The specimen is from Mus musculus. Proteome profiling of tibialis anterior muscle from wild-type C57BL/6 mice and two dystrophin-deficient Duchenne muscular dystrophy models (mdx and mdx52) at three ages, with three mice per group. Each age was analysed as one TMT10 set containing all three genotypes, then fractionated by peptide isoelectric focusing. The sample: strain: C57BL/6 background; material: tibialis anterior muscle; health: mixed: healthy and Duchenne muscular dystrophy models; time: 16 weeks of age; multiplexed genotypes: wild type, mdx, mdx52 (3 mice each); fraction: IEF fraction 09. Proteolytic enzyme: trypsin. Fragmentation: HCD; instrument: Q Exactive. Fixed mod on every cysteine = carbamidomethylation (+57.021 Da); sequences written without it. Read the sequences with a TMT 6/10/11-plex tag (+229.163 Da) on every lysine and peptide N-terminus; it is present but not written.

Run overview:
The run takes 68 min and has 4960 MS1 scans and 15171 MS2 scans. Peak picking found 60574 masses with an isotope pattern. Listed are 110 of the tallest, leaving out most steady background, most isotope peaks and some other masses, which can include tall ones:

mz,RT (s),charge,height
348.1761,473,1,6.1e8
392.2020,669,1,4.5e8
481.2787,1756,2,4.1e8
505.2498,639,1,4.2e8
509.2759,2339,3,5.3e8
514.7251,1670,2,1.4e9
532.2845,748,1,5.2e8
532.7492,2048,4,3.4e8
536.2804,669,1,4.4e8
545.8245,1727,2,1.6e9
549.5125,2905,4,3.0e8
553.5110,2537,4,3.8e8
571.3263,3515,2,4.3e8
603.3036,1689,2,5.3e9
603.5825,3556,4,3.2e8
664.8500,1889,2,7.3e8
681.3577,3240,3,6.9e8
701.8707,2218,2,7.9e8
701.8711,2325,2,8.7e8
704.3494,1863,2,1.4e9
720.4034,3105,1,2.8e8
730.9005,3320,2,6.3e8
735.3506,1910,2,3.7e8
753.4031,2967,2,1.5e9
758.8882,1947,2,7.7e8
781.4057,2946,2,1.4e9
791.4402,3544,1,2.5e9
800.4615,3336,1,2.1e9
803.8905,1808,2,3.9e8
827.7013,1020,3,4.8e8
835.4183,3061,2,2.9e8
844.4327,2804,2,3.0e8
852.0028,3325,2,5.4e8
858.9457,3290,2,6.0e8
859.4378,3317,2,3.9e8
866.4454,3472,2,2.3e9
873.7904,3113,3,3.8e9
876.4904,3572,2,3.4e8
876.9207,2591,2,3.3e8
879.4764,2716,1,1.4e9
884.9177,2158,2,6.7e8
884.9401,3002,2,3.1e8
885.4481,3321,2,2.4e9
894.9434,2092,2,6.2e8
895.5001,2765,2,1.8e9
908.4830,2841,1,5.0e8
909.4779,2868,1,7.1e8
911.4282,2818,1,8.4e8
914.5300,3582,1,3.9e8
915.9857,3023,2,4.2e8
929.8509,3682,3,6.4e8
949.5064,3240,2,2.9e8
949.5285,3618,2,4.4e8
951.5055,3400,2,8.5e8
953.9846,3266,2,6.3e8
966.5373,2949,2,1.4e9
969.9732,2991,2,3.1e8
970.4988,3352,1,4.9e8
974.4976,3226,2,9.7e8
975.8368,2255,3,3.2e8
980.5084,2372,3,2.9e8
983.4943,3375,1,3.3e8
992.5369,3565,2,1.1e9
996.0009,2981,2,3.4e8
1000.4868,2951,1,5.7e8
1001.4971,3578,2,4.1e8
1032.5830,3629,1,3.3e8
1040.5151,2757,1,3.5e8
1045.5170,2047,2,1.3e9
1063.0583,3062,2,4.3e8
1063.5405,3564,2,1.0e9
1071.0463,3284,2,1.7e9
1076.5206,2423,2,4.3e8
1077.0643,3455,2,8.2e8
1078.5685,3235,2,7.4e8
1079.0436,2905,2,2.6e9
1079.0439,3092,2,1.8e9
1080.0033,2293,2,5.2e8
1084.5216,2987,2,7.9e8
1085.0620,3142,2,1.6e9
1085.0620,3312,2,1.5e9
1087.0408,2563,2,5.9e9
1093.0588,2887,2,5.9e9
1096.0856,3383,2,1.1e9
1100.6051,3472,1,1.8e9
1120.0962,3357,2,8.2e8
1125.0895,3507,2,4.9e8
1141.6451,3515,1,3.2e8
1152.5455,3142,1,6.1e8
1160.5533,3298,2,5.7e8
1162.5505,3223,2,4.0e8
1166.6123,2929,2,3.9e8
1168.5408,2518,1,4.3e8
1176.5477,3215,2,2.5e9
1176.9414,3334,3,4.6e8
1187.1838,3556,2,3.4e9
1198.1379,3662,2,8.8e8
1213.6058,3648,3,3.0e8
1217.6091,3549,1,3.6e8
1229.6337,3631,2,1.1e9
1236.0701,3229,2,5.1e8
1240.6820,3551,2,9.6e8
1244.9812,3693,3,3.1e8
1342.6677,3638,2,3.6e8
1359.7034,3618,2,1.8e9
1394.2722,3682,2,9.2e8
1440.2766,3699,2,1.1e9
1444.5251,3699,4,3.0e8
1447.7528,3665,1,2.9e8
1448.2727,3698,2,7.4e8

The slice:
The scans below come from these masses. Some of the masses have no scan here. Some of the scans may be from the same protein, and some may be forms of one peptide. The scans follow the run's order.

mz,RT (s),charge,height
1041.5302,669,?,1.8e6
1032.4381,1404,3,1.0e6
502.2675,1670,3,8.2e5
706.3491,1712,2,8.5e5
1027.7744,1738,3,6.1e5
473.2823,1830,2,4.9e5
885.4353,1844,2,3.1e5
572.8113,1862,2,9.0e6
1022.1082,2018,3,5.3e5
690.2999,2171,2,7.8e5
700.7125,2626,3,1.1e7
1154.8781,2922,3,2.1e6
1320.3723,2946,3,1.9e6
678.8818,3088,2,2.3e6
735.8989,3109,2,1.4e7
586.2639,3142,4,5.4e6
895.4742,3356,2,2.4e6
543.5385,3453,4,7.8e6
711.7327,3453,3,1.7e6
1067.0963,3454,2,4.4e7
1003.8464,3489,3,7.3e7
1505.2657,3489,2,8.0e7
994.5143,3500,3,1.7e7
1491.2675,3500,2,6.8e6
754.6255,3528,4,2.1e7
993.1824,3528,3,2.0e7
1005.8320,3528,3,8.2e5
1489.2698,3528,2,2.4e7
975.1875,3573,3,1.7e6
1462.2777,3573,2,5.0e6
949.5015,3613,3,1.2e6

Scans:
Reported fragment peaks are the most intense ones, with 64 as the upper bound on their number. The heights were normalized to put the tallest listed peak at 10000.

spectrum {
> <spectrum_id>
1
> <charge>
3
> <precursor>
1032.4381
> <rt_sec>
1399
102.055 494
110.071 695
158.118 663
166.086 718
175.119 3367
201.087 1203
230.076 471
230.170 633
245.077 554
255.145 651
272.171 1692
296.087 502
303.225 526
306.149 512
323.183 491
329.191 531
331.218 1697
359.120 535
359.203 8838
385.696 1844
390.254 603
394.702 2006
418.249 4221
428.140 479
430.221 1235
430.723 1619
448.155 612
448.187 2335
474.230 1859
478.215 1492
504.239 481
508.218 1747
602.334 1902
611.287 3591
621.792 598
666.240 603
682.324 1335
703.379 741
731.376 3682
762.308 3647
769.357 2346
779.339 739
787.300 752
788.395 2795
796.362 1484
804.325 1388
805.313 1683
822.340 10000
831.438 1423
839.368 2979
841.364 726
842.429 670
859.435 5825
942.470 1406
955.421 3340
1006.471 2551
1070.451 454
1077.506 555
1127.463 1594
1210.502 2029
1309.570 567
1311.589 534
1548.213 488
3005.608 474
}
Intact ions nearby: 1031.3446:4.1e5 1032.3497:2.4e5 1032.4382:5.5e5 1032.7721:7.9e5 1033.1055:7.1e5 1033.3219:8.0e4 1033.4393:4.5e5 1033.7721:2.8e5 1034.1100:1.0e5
Interpreted peaks: 175.119 y1, 272.171 y2, 359.203 y3, 474.230 y4, 611.287 y5, 306.149 y5++, 682.324 y6, 769.357 y7, 955.421 y9, 478.215 y9++, 1070.451 y10, 1127.463 y11, 331.218 b1, 418.249 b2, 602.334 b4, 731.376 b5, 788.395 b6, 859.435 b7, 1006.471 b8, 1077.506 b9, 255.145 y2-NH3, 1210.502 y12-CH4SO, 1309.570 y13-CH4SO, 822.340 y16-NH3++, 942.470 b8-CH4SO, 303.225 a1, 390.254 a2, 703.379 a5, 831.438 a7, 201.087 internal AE, 230.076 internal ND, 245.077 internal DE, 359.120 internal NDE, 102.055 immonium E, 110.071 immonium H, 230.170 whole tag
Match: TSPSEGAM[Oxidation]ANDESAEVM[Oxidation]GDGESAHDSPR (almost certain)

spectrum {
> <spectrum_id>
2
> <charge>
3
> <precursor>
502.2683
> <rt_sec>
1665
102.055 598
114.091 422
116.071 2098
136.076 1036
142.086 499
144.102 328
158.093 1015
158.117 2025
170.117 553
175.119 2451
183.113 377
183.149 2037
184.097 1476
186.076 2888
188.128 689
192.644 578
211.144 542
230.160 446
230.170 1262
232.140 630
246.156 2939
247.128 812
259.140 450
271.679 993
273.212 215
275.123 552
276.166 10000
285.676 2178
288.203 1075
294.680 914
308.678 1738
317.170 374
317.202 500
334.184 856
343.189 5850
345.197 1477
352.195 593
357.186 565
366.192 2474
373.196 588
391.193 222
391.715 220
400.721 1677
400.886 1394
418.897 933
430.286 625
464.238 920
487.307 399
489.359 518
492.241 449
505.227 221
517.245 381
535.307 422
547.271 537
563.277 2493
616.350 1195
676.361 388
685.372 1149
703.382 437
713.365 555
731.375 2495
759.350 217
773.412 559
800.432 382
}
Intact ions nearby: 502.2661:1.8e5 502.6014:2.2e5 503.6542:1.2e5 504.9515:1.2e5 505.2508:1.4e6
Interpreted peaks: 175.119 y1, 430.286 b2, 487.307 b3, 616.350 b4, 731.375 b5, 158.093 y1-NH3, 713.365 b5-H2O, 703.382 a5, 102.055 immonium E, 230.170 whole tag
Match: ISGEDRSSPGNR isolated at M+1 (about even)

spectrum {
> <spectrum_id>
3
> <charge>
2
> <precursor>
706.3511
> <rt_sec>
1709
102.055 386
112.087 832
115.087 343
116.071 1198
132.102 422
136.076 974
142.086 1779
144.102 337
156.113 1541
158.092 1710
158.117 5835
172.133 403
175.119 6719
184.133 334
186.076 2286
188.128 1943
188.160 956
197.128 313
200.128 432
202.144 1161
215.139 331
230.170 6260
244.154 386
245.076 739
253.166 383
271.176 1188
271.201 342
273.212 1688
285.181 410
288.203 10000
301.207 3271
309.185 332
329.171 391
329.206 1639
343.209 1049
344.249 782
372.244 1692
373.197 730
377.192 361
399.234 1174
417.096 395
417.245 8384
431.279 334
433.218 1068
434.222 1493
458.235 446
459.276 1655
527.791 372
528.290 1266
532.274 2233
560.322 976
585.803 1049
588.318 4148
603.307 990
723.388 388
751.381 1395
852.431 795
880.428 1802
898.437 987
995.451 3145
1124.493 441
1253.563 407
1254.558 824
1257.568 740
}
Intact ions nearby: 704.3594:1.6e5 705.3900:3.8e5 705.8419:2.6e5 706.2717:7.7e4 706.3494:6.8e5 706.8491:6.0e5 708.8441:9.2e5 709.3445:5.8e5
Interpreted peaks: 175.119 y1, 288.203 y2, 417.245 y3, 532.274 y4, 301.207 b1, 372.244 b2, 459.276 b3, 588.318 b4, 751.381 b5, 880.428 b6, 995.451 b7, 1124.493 b8, 158.092 y1-NH3, 271.176 y2-NH3, 399.234 y3-H2O, 273.212 a1, 344.249 a2, 431.279 a3, 560.322 a4, 723.388 a5, 852.431 a6, 245.076 internal EN[Deamidated], 102.055 immonium E, 112.087 immonium R-NH3, 136.076 immonium Y, 230.170 whole tag
Match: AASEYEN[Deamidated]EIR (almost certain)

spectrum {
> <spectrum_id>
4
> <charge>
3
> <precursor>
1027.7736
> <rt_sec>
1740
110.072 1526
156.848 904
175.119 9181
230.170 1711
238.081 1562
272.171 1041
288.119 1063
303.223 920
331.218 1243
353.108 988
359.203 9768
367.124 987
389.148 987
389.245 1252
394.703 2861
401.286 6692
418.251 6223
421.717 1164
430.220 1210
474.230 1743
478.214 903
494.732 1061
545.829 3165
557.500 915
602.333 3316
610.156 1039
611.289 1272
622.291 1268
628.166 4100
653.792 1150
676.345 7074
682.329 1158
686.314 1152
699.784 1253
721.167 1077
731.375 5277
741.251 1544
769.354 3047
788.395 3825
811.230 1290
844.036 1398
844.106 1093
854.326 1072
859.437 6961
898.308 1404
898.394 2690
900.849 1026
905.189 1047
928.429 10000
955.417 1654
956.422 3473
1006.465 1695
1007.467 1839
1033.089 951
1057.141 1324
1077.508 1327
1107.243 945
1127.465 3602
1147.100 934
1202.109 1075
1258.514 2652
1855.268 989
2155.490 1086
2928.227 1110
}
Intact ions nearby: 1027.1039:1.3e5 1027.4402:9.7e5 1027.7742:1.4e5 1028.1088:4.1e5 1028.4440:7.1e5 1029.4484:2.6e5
Interpreted peaks: 175.119 y1, 272.171 y2, 359.203 y3, 474.230 y4, 611.289 y5, 682.329 y6, 769.354 y7, 898.394 y8, 955.417 y9, 478.214 y9++, 1127.465 y11, 1258.514 y12, 331.218 b1, 418.251 b2, 602.333 b4, 731.375 b5, 788.395 b6, 859.437 b7, 1006.465 b8, 1077.508 b9, 303.223 a1, 288.119 internal ESA, 110.072 immonium H, 230.170 whole tag, 956.422 y9 13C, 1007.467 b8 13C
Match: TSPSEGAM[Oxidation]ANDESAEVMGDGESAHDSPR isolated at M+2 (almost certain)

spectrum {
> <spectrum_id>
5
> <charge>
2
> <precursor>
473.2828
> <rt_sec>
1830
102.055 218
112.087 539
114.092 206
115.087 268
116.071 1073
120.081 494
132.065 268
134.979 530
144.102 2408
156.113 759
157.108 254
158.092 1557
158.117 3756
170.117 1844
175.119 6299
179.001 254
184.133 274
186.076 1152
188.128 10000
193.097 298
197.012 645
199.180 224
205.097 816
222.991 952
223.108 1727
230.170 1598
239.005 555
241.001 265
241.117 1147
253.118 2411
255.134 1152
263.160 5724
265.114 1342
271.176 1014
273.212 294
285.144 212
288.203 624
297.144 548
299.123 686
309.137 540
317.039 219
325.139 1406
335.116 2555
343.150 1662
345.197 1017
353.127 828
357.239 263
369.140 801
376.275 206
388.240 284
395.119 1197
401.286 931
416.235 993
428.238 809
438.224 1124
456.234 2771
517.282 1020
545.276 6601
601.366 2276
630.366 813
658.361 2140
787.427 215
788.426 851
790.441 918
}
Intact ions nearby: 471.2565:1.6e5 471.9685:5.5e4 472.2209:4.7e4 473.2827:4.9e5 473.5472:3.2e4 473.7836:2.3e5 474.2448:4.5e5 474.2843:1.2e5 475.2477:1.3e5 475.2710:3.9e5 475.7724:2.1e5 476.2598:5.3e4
Interpreted peaks: none
Match: none found

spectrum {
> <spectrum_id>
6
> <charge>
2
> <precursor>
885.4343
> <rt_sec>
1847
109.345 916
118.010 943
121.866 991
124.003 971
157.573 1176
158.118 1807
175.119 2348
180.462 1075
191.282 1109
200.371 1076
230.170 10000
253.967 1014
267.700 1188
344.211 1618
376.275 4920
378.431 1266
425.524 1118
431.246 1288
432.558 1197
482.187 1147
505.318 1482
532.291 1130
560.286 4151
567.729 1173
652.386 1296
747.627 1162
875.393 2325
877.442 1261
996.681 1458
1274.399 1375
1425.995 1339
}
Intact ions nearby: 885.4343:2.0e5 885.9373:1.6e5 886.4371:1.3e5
Interpreted peaks: 376.275 y1, 505.318 y2, 652.386 y3, 344.211 b1, 431.246 b2, 560.286 b3, 875.393 b6, 532.291 a3, 230.170 whole tag
Match: NSEAEDQDFEK (almost certain)

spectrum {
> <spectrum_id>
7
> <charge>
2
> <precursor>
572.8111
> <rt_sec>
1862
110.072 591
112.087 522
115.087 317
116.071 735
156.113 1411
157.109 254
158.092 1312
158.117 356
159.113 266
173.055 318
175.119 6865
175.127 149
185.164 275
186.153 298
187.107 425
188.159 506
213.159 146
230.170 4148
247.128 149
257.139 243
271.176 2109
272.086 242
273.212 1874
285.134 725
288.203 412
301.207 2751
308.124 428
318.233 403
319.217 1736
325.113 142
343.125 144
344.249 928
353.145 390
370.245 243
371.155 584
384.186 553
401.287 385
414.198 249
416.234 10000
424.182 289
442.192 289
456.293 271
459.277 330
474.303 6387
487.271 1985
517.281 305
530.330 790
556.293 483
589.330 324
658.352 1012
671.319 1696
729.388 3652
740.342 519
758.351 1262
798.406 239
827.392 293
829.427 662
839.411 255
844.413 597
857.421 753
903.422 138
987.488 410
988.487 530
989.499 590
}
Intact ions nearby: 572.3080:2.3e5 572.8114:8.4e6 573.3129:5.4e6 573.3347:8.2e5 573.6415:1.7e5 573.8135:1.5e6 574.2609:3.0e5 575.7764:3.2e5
Interpreted peaks: 175.119 y1, 729.388 y6, 844.413 y7, 301.207 b1, 416.234 b2, 157.109 y1-H2O, 158.092 y1-NH3, 827.392 y7-NH3, 414.198 y7-NH3++, 273.212 a1, 442.192 internal ESPQ, 112.087 immonium R-NH3, 230.170 whole tag
Match: ADLESPQR (about even)

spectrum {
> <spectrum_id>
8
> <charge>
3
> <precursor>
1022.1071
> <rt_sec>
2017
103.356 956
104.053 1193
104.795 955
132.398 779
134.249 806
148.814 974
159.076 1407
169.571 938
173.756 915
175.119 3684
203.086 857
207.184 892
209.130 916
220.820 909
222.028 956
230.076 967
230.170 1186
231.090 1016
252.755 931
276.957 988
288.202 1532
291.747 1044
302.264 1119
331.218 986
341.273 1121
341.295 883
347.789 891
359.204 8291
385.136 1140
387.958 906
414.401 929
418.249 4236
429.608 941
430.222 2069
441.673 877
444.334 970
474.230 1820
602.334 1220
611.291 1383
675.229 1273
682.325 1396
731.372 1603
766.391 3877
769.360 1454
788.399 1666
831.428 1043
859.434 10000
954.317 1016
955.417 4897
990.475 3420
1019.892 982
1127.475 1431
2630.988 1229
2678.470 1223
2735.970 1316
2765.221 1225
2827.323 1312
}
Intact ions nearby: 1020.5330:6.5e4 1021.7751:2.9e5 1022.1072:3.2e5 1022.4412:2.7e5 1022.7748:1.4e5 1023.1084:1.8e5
Interpreted peaks: 175.119 y1, 359.204 y3, 474.230 y4, 611.291 y5, 682.325 y6, 769.360 y7, 955.417 y9, 1127.475 y11, 331.218 b1, 418.249 b2, 602.334 b4, 731.372 b5, 788.399 b6, 859.434 b7, 990.475 b8, 159.076 internal SA, 203.086 internal AM, 230.076 internal ND, 104.053 immonium M, 230.170 whole tag
Match: TSPSEGAMANDESAEVMGDGESAHDSPR isolated at M+1 (highly likely)

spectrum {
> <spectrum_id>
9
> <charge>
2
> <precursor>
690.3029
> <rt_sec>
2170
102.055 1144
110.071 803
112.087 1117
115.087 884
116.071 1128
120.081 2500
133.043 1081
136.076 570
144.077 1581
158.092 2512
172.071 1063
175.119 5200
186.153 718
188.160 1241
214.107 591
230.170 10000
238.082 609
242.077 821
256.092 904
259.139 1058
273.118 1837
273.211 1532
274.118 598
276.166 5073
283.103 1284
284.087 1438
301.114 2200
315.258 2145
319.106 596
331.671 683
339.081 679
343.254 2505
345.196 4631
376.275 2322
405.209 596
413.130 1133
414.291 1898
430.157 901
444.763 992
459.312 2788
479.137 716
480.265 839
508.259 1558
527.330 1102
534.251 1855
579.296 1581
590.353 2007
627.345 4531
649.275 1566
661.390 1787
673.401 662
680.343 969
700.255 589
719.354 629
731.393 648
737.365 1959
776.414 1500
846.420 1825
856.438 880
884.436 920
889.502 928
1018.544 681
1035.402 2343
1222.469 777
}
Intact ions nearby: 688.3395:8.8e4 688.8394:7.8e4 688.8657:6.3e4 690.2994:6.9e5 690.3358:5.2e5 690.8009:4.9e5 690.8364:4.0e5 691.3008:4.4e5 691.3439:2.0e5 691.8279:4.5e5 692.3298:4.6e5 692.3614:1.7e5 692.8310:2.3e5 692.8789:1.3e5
Interpreted peaks: 700.255 y5, 1035.402 y8, 345.196 b1, 508.259 b2, 579.296 b3, 680.343 b4, 737.365 b5, 884.436 b6, 158.092 y1-H2O, 319.106 y2-NH3, 479.137 y3-NH3, 719.354 b5-H2O, 480.265 a2, 856.438 a6, 120.081 immonium F, 133.043 immonium C(cam), 136.076 immonium Y, 230.170 whole tag
Match: DYATGFCCR[Deamidated] (more likely than not) / DYATGFCCR isolated at M+1 (less likely)

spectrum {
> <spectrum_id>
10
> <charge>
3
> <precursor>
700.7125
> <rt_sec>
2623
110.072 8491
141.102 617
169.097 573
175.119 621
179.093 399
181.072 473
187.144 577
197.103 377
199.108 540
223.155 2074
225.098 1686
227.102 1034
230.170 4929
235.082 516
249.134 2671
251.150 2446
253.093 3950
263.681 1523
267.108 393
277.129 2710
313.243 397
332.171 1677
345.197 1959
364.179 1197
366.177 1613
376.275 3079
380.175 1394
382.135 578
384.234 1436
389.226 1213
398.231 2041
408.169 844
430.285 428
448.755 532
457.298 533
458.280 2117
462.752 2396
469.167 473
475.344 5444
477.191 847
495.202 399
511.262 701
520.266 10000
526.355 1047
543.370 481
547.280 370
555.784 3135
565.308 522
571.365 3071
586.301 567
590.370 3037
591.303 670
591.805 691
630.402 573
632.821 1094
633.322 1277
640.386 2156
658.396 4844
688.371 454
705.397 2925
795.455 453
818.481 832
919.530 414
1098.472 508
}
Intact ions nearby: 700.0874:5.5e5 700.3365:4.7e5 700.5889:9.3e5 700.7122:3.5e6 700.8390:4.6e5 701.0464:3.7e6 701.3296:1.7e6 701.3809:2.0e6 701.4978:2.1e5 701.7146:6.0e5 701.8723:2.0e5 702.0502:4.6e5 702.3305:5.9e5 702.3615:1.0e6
Interpreted peaks: 376.275 y1, 475.344 y2, 590.370 y3, 705.397 y4, 818.481 y5, 919.530 y6, 345.197 b1, 458.280 b2, 571.365 b3, 658.396 b4, 795.455 b5, 398.231 b5++, 462.752 b6++, 520.266 b7++, 555.784 b8++, 591.303 b9++, 688.371 y4-NH3, 640.386 b4-H2O, 389.226 b5-H2O++, 511.262 b7-H2O++, 632.821 b10-H2O++, 430.285 a2, 543.370 a3, 630.402 a4, 197.103 internal SH-CO, 225.098 internal SH, 267.108 internal HE, 382.135 internal HED, 469.167 internal SHED, 110.072 immonium H, 230.170 whole tag, 591.805 b9++ 13C, 633.322 b10-H2O++ 13C
Match: DLLSHEDAATLN[Deamidated]DVK (almost certain)

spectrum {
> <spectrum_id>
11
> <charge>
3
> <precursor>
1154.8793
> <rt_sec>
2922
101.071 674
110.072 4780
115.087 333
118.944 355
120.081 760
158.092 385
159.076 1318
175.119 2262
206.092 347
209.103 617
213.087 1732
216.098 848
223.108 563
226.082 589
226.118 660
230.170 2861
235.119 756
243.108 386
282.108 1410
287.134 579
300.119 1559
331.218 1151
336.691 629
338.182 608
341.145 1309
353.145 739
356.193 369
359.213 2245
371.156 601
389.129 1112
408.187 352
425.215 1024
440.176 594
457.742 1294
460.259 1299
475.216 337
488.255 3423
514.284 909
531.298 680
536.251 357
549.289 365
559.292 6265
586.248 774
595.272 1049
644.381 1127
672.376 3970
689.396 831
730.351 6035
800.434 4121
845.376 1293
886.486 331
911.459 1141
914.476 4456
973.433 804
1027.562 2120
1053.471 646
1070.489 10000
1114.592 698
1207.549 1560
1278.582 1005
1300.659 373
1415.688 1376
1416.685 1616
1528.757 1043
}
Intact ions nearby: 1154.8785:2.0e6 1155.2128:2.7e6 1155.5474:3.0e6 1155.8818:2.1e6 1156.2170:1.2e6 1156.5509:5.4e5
Interpreted peaks: 175.119 y1, 338.182 y2, 425.215 y3, 730.351 y6, 845.376 y7, 973.433 y8, 1070.489 y9, 1207.549 y10, 1278.582 y11, 359.213 b1, 488.255 b2, 559.292 b3, 672.376 b4, 800.434 b5, 914.476 b6, 1027.562 b7, 1114.592 b8, 1300.659 b10, 1415.688 b11, 1528.757 b12, 158.092 y1-NH3, 408.187 y3-NH3, 1053.471 y9-NH3, 595.272 y10-H2O++, 331.218 a1, 460.259 a2, 531.298 a3, 644.381 a4, 886.486 a6, 159.076 internal SA, 209.103 internal AH, 213.087 internal PD, 216.098 internal SQ, 226.118 internal PQ, 235.119 internal HP, 243.108 internal QN, 282.108 internal PDS-H2O, 287.134 internal ASQ, 300.119 internal PDS, 341.145 internal PQD, 356.193 internal LQN, 371.156 internal PDSA, 389.129 internal SADD, 586.248 internal PDSASQ, 101.071 immonium Q, 110.072 immonium H, 120.081 immonium F, 230.170 whole tag, 1416.685 b11 13C
Match: EEALQNISADDLPDSASQAAHPQDSAFSYR (almost certain)

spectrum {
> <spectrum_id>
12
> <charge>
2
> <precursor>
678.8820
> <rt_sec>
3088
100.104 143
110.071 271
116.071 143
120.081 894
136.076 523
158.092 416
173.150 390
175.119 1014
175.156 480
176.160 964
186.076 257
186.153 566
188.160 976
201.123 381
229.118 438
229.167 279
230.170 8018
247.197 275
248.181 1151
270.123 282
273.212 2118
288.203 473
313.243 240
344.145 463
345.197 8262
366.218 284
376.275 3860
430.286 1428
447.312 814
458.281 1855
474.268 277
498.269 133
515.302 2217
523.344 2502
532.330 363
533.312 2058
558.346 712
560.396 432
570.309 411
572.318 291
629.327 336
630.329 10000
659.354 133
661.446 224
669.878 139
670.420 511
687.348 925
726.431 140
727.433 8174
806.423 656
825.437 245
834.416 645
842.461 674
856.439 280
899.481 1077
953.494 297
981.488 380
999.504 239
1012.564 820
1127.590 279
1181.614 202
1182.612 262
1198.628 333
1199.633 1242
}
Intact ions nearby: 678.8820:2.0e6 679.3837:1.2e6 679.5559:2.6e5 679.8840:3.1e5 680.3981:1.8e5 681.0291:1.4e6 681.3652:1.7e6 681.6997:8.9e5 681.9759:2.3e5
Interpreted peaks: 376.275 y1, 523.344 y2, 727.433 y4, 842.461 y5, 899.481 y6, 1012.564 y7, 345.197 b1, 458.281 b2, 515.302 b3, 630.329 b4, 687.348 b5, 834.416 b6, 981.488 b7, 825.437 y5-NH3, 498.269 y7-NH3++, 430.286 a2, 659.354 a5, 806.423 a6, 953.494 a7, 669.878 parent-H2O++, 120.081 immonium F, 230.170 whole tag
Match: DLGN[Deamidated]GFFK (almost certain)

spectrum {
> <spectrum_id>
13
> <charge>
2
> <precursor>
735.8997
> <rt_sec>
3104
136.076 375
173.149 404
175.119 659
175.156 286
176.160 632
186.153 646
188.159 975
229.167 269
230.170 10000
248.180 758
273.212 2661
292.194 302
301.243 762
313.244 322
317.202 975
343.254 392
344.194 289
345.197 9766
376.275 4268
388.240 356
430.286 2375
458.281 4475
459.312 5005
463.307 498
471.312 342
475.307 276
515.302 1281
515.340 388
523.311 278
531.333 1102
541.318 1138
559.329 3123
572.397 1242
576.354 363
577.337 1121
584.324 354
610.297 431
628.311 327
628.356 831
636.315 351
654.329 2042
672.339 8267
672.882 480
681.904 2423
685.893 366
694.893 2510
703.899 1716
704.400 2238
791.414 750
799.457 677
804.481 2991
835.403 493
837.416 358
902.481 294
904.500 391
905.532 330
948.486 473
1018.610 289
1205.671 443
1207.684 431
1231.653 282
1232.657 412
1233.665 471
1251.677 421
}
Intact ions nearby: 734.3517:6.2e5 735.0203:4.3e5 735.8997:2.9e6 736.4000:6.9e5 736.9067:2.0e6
Interpreted peaks: 376.275 y1, 523.311 y2, 345.197 b1, 458.281 b2, 559.329 b3, 948.486 b6, 459.312 y2-CH4SO, 541.318 b3-H2O, 317.202 a1, 430.286 a2, 531.333 a3, 703.899 parent-CH4SO++, 136.076 immonium Y, 230.170 whole tag, 704.400 parent-CH4SO++ 13C
Match: DITYEPM[Oxidation]K (highly likely)

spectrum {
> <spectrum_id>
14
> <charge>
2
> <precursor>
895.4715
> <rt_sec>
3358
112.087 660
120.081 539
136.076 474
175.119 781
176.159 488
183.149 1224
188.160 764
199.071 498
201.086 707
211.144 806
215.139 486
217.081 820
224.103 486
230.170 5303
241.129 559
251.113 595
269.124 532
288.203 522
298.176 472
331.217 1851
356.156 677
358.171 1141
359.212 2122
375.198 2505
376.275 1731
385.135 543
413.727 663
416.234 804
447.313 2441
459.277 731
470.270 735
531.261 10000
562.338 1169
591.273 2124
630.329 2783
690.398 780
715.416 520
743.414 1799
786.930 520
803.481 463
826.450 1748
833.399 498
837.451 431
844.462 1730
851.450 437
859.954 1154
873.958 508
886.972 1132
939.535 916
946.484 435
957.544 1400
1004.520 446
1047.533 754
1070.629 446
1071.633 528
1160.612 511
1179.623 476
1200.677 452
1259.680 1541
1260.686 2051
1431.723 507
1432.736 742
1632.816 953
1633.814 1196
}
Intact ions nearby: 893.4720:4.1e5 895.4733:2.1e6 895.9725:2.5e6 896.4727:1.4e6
Interpreted peaks: 375.198 y3, 591.273 y5, 833.399 y7, 946.484 y8, 1047.533 y9, 1160.612 y10, 1259.680 y11, 1431.723 y13, 359.212 b1, 416.234 b2, 531.261 b3, 630.329 b4, 743.414 b5, 844.462 b6, 957.544 b7, 1070.629 b8, 201.086 y2-H2O, 358.171 y3-NH3, 826.450 b6-H2O, 939.535 b7-H2O, 331.217 a1, 715.416 a5, 199.071 internal ES-H2O, 215.139 internal LT, 217.081 internal ES, 112.087 immonium R-NH3, 230.170 whole tag, 1071.633 b8 13C, 1260.686 y11 13C, 1432.736 y13 13C
Match: EGDVLTLLESEREA (almost certain)

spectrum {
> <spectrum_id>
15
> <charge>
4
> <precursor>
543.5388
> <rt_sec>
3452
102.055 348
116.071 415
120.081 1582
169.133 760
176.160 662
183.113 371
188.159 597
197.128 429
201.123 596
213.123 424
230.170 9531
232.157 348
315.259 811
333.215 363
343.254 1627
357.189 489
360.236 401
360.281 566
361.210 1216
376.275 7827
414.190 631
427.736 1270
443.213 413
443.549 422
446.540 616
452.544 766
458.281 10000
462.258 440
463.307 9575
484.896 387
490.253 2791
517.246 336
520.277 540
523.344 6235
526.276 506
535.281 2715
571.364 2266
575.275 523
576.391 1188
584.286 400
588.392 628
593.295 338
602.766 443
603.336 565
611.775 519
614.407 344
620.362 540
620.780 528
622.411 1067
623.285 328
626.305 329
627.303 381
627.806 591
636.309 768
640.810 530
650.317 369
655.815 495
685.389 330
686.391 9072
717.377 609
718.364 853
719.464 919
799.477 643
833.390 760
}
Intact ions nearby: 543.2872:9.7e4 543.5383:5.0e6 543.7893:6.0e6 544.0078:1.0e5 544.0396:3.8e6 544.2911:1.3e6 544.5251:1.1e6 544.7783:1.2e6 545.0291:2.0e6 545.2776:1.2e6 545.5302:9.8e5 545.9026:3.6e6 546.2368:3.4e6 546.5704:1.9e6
Interpreted peaks: none
Match: no confident match

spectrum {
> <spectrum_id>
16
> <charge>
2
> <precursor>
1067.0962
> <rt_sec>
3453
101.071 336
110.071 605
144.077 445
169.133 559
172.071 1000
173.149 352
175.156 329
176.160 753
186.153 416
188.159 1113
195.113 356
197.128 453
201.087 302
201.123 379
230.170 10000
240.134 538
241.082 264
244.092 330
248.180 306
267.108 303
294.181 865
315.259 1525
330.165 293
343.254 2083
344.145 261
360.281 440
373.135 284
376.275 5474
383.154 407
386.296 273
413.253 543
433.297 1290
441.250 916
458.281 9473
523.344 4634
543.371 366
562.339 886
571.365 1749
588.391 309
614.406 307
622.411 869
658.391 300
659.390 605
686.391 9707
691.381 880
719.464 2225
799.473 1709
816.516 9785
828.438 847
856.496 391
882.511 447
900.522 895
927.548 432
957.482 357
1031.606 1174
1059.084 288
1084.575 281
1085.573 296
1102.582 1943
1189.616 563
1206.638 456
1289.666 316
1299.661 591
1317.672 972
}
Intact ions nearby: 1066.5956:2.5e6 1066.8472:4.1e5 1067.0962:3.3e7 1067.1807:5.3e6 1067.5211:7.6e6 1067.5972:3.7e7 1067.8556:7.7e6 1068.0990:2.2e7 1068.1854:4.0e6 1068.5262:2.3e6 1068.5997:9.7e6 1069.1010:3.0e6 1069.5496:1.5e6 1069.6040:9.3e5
Interpreted peaks: 376.275 y1, 523.344 y2, 622.411 y3, 719.464 y4, 816.516 y5, 1031.606 y7, 343.254 b1, 458.281 b2, 571.365 b3, 686.391 b4, 799.473 b5, 900.522 b6, 1102.582 b8, 1189.616 b9, 1317.672 b10, 927.548 y6-NH3, 882.511 b6-H2O, 1084.575 b8-H2O, 1299.661 b10-H2O, 315.259 a1, 543.371 a3, 169.133 internal PV-CO, 195.113 internal PP, 197.128 internal PV, 294.181 internal PPV, 330.165 internal DLT, 344.145 internal DLD, 441.250 internal PPVF, 101.071 immonium Q, 230.170 whole tag, 1085.573 b8-H2O 13C
Match: LDLDLTSDSQPPVFK (almost certain)

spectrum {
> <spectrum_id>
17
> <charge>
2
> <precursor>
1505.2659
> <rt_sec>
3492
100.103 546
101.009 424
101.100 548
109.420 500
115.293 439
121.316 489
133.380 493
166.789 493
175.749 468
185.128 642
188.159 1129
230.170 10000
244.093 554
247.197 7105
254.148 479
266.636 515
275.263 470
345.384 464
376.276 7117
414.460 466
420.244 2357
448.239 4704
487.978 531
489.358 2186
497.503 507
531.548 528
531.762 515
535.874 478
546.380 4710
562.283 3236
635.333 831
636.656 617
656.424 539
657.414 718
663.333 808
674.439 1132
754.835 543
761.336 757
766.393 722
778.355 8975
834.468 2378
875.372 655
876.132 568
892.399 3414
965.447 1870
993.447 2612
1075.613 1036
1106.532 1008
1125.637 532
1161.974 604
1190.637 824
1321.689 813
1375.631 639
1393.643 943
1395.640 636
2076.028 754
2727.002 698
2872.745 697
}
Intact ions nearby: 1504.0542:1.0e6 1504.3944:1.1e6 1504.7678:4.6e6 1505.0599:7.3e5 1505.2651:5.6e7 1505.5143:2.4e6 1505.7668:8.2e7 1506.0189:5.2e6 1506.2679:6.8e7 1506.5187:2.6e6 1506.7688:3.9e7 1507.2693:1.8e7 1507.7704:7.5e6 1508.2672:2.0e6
Interpreted peaks: 376.276 y1, 489.358 y2, 546.380 y3, 674.439 y4, 834.468 y5, 1075.613 y7, 1190.637 y8, 448.239 b1, 562.283 b2, 663.333 b3, 778.355 b4, 892.399 b5, 993.447 b6, 1106.532 b7, 1393.643 b10, 656.424 y4-H2O, 657.414 y4-NH3, 761.336 b4-NH3, 875.372 b5-NH3, 1375.631 b10-H2O, 420.244 a1, 635.333 a3, 965.447 a6, 185.128 internal IA, 244.093 internal DQ, 230.170 whole tag
Match: W[Dioxidation]NTDNTLGTEIAIEDQICQGLK (highly likely)

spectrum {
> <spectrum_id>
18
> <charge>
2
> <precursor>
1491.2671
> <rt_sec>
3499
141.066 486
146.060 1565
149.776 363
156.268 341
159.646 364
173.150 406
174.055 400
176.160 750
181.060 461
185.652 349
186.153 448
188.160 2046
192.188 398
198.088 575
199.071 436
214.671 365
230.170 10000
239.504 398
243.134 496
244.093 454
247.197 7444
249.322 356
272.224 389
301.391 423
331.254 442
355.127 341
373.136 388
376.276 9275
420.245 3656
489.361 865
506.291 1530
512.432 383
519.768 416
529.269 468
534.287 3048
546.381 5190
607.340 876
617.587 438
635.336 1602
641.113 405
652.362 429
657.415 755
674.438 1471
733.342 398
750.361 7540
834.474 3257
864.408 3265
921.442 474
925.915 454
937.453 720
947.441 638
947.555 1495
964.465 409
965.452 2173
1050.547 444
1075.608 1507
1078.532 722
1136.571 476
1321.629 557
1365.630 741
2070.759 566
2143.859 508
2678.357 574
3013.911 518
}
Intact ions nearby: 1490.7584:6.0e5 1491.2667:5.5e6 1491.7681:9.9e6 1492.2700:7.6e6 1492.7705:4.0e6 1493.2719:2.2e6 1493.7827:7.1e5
Compared with scan 17, this peptide measures about 28.00 Da lighter. Recurring here: scan 17's y1, y2, y3, y4, y5 and y7. Moved by the same mass: that scan's b1 to 420.245, b2 to 534.287, b3 to 635.336, b4 to 750.361, b5 to 864.408.
Interpreted peaks: 376.276 y1, 489.361 y2, 546.381 y3, 674.438 y4, 834.474 y5, 947.555 y6, 1075.608 y7, 420.245 b1, 534.287 b2, 635.336 b3, 750.361 b4, 864.408 b5, 965.452 b6, 1078.532 b7, 1365.630 b10, 657.415 y4-NH3, 733.342 b4-NH3, 947.441 b6-H2O, 506.291 a2, 607.340 a3, 937.453 a6, 1050.547 a7, 243.134 internal EI, 244.093 internal DQ, 355.127 internal EDQ-H2O, 373.136 internal EDQ, 230.170 whole tag
Match: W[Trp->Kynurenin]NTDNTLGTEIAIEDQICQGLK (highly likely)

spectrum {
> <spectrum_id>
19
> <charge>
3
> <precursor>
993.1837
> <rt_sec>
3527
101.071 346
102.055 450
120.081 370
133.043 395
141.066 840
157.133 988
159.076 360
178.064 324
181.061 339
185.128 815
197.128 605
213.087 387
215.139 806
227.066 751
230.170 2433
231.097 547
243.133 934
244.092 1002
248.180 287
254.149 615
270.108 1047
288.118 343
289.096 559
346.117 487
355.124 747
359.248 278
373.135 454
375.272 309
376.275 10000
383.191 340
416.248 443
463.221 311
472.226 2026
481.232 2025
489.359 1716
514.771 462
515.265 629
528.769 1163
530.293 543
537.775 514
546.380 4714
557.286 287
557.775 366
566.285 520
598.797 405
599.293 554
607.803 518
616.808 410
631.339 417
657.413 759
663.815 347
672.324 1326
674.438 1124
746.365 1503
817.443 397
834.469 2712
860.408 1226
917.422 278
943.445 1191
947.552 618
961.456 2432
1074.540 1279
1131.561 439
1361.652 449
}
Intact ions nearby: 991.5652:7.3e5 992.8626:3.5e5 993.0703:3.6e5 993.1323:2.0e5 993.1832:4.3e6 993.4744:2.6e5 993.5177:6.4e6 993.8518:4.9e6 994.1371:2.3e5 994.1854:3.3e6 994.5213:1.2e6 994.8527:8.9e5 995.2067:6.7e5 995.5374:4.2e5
Against scan 18, this peptide measures about 3.99 Da lighter. Recurring here: that scan's y1, y2, y3, y4, y5 and y6. Moved by the same mass: scan 18's b1 to 416.248, b2 to 530.293, b3 to 631.339, b4 to 746.365, b5 to 860.408.
Interpreted peaks: 376.275 y1, 489.359 y2, 546.380 y3, 674.438 y4, 834.469 y5, 947.552 y6, 416.248 b1, 530.293 b2, 631.339 b3, 746.365 b4, 860.408 b5, 961.456 b6, 1074.540 b7, 1131.561 b8, 1361.652 b10, 359.248 y1-NH3, 657.413 y4-NH3, 817.443 y5-NH3, 943.445 b6-H2O, 141.066 internal GT-H2O, 157.133 internal IA-CO, 159.076 internal GT, 185.128 internal IA, 197.128 internal TL-H2O, 213.087 internal TE-H2O, 215.139 internal TL, 231.097 internal TE, 243.133 internal EI, 244.092 internal DQ, 270.108 internal GTE-H2O, 288.118 internal GTE, 289.096 internal CQ, 346.117 internal CQG, 355.124 internal EDQ-H2O, 373.135 internal EDQ, 101.071 immonium Q, 102.055 immonium E, 133.043 immonium C(cam), 230.170 whole tag
Match: WNTDNTLGTEIAIEDQICQGLK (almost certain)

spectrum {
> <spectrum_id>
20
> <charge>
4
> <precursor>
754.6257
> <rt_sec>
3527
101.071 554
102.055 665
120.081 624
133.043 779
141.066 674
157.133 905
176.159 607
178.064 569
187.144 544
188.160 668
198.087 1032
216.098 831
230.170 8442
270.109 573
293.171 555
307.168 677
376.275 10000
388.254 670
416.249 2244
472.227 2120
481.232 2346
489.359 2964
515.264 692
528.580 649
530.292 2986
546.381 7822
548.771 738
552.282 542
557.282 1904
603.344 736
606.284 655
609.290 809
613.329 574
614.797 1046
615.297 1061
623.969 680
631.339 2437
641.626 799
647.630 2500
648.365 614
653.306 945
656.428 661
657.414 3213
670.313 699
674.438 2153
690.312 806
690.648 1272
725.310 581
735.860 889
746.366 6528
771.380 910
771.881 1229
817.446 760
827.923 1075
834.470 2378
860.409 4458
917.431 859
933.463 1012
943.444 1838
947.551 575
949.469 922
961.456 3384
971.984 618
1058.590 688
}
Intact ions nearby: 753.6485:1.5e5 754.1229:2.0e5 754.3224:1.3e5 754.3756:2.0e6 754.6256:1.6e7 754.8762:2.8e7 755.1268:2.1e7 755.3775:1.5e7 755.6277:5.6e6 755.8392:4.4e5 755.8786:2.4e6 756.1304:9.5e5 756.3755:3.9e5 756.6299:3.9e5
Against scan 19, the neutral mass is about 37.94 Da heavier. Shared peaks include scan 19's b5, b6, y1, y2, y3, y4, y5 and y6.
Interpreted peaks: 376.275 y1, 489.359 y2, 546.381 y3, 674.438 y4, 834.470 y5, 947.551 y6, 614.797 y8++, 735.860 y10++, 771.380 y11++, 827.923 y12++, 416.249 b1, 530.292 b2, 631.339 b3, 746.366 b4, 860.409 b5, 961.456 b6, 656.428 y4-H2O, 657.414 y4-NH3, 817.446 y5-NH3, 1058.590 y7-NH3, 606.284 y8-NH3++, 670.313 y9-H2O++, 613.329 b3-H2O, 943.444 b6-H2O, 388.254 a1, 603.344 a3, 933.463 a6, 198.087 internal NT-H2O, 216.098 internal NT, 101.071 immonium Q, 102.055 immonium E, 133.043 immonium C(cam), 230.170 whole tag, 615.297 y8++ 13C, 771.881 y11++ 13C
Match: WNTDNTLGTEIAIEDQICQGLK + a calcium ion in place of two protons (+37.947 Da) (site open) (highly likely)

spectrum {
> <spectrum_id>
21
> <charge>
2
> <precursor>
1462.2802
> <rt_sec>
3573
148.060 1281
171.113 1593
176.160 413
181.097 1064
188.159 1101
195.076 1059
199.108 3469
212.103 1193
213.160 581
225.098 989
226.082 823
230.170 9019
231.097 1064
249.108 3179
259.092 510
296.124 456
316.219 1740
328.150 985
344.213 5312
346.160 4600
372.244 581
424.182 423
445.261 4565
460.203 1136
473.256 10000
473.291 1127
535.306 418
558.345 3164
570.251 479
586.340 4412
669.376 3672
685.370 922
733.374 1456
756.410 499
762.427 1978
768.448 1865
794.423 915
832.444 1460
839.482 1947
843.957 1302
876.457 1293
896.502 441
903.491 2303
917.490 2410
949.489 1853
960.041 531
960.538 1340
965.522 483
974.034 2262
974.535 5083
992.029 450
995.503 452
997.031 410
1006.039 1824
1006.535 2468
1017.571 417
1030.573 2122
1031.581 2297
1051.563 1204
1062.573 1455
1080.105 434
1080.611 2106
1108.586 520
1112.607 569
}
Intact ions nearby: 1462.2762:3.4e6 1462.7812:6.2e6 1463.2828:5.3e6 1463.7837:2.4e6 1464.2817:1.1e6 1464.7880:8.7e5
Interpreted peaks: 148.060 y1, 249.108 y2, 346.160 y3, 460.203 y4, 344.213 b1, 473.256 b2, 586.340 b3, 733.374 b4, 832.444 b5, 794.423 b10++, 949.489 b12++, 1006.039 b13++, 1062.573 b14++, 231.097 y2-H2O, 328.150 y3-H2O, 570.251 y5-H2O, 669.376 b4-CH4SO, 768.448 b5-CH4SO, 839.482 b6-CH4SO, 1051.563 b8-CH4SO, 997.031 b13-H2O++, 316.219 a1, 445.261 a2, 558.345 a3, 171.113 internal VA, 181.097 internal PT-H2O, 199.108 internal PT, 212.103 internal NP, 213.160 internal IV, 473.291 internal DK, 685.370 internal PDKD, 995.503 internal PDKDYF, 230.170 whole tag, 1006.535 b13++ 13C
Match: NEIM[Oxidation]VAPDKDYFLIVIQNPTE (almost certain)

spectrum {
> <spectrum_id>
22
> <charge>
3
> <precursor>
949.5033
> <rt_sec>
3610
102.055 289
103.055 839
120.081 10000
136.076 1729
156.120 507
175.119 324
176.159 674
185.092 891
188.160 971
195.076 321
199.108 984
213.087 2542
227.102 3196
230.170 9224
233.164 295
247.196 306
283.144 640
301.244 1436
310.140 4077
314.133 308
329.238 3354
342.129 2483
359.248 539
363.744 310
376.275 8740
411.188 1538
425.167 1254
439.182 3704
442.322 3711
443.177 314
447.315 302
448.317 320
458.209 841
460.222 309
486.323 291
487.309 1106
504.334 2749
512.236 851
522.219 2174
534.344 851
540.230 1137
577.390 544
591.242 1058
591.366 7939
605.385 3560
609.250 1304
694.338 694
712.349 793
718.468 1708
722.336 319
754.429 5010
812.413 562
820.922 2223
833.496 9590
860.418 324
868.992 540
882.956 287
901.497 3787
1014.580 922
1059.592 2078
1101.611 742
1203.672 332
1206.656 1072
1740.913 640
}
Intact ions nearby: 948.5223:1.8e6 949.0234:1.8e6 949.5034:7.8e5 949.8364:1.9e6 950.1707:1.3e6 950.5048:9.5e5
Interpreted peaks: 376.275 y1, 504.334 y2, 591.366 y3, 754.429 y4, 901.497 y5, 1014.580 y6, 1101.611 y7, 820.922 y12++, 329.238 b1, 442.322 b2, 605.385 b3, 718.468 b4, 833.496 b5, 1059.592 b7, 1206.656 b8, 359.248 y1-NH3, 486.323 y2-H2O, 487.309 y2-NH3, 812.413 y12-NH3++, 301.244 a1, 577.390 a3, 185.092 internal DP-CO, 199.108 internal PE-CO, 213.087 internal DP, 227.102 internal PE, 310.140 internal PPD, 342.129 internal DPE, 439.182 internal PPDE, 443.177 internal PDET, 540.230 internal PPDET, 102.055 immonium E, 120.081 immonium F, 136.076 immonium Y, 230.170 whole tag
Match: VLYLDPEFPPDETSLFYSQK (almost certain)

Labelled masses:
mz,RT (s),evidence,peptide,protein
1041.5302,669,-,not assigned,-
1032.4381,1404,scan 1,TSPSEGAM[Oxidation]ANDESAEVM[Oxidation]GDGESAHDSPR,Gapvd1
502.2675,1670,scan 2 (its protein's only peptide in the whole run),ISGEDRSSPGNR isolated at M+1 (only a guess),"Gabpa, if the peptide is right (rests on one peptide)"
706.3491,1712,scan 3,AASEYEN[Deamidated]EIR,Slmap
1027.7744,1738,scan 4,TSPSEGAM[Oxidation]ANDESAEVMGDGESAHDSPR isolated at M+2,Gapvd1
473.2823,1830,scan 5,not assigned,-
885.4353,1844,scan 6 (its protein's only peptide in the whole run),NSEAEDQDFEK,Eloa (rests on one peptide)
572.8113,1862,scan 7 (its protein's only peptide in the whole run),ADLESPQR (only a guess),"Klf13, if the peptide is right (rests on one peptide)"
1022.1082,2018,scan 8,TSPSEGAMANDESAEVMGDGESAHDSPR isolated at M+1,Gapvd1
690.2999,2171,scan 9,DYATGFCCR[Deamidated] (uncertain),"Nid1, if the peptide is right"
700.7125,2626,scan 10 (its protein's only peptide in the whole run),DLLSHEDAATLN[Deamidated]DVK,Mcu (rests on one peptide)
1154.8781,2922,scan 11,EEALQNISADDLPDSASQAAHPQDSAFSYR,Gapvd1
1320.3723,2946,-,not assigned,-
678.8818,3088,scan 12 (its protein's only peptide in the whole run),DLGN[Deamidated]GFFK,Rpap3 (rests on one peptide)
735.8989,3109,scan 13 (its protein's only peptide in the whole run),DITYEPM[Oxidation]K,Kctd19 (rests on one peptide)
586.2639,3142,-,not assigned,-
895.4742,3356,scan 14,EGDVLTLLESEREA,Rps28
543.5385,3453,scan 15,not assigned,-
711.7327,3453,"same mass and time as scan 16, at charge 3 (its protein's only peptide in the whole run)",LDLDLTSDSQPPVFK,Trim28 (rests on one peptide)
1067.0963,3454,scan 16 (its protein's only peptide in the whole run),LDLDLTSDSQPPVFK,Trim28 (rests on one peptide)
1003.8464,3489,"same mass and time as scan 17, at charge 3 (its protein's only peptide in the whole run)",W[Dioxidation]NTDNTLGTEIAIEDQICQGLK,Vdac2 (rests on one peptide)
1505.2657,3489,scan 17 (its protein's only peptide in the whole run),W[Dioxidation]NTDNTLGTEIAIEDQICQGLK,Vdac2 (rests on one peptide)
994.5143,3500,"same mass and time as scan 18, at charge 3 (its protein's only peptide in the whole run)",W[Trp->Kynurenin]NTDNTLGTEIAIEDQICQGLK,Vdac2 (rests on one peptide)
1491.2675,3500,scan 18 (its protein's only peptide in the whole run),W[Trp->Kynurenin]NTDNTLGTEIAIEDQICQGLK,Vdac2 (rests on one peptide)
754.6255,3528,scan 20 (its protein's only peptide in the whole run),WNTDNTLGTEIAIEDQICQGLK with a calcium ion in place of two protons (+37.947 Da); the site is not settled,Vdac2 (rests on one peptide)
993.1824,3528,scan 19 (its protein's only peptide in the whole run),WNTDNTLGTEIAIEDQICQGLK,Vdac2 (rests on one peptide)
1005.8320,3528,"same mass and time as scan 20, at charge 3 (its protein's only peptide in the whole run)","WNTDNTLGTEIAIEDQICQGLK plus a calcium ion in place of two protons (+37.947 Da), site not determined",Vdac2 (rests on one peptide)
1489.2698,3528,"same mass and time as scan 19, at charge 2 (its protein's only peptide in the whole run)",WNTDNTLGTEIAIEDQICQGLK,Vdac2 (rests on one peptide)
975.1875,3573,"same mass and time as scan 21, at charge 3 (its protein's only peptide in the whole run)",NEIM[Oxidation]VAPDKDYFLIVIQNPTE,Dynlrb1 (rests on one peptide)
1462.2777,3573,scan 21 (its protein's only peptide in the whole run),NEIM[Oxidation]VAPDKDYFLIVIQNPTE,Dynlrb1 (rests on one peptide)
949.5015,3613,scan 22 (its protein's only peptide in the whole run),VLYLDPEFPPDETSLFYSQK,Capn3 (rests on one peptide)

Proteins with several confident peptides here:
- Scans 1, 4, 8 and 11: 2 peptides of GTPase-activating protein and VPS9 domain-containing protein 1 (Gapvd1, Q6PAR5). These scans cover residues 1041-1098 of its 1458 residues.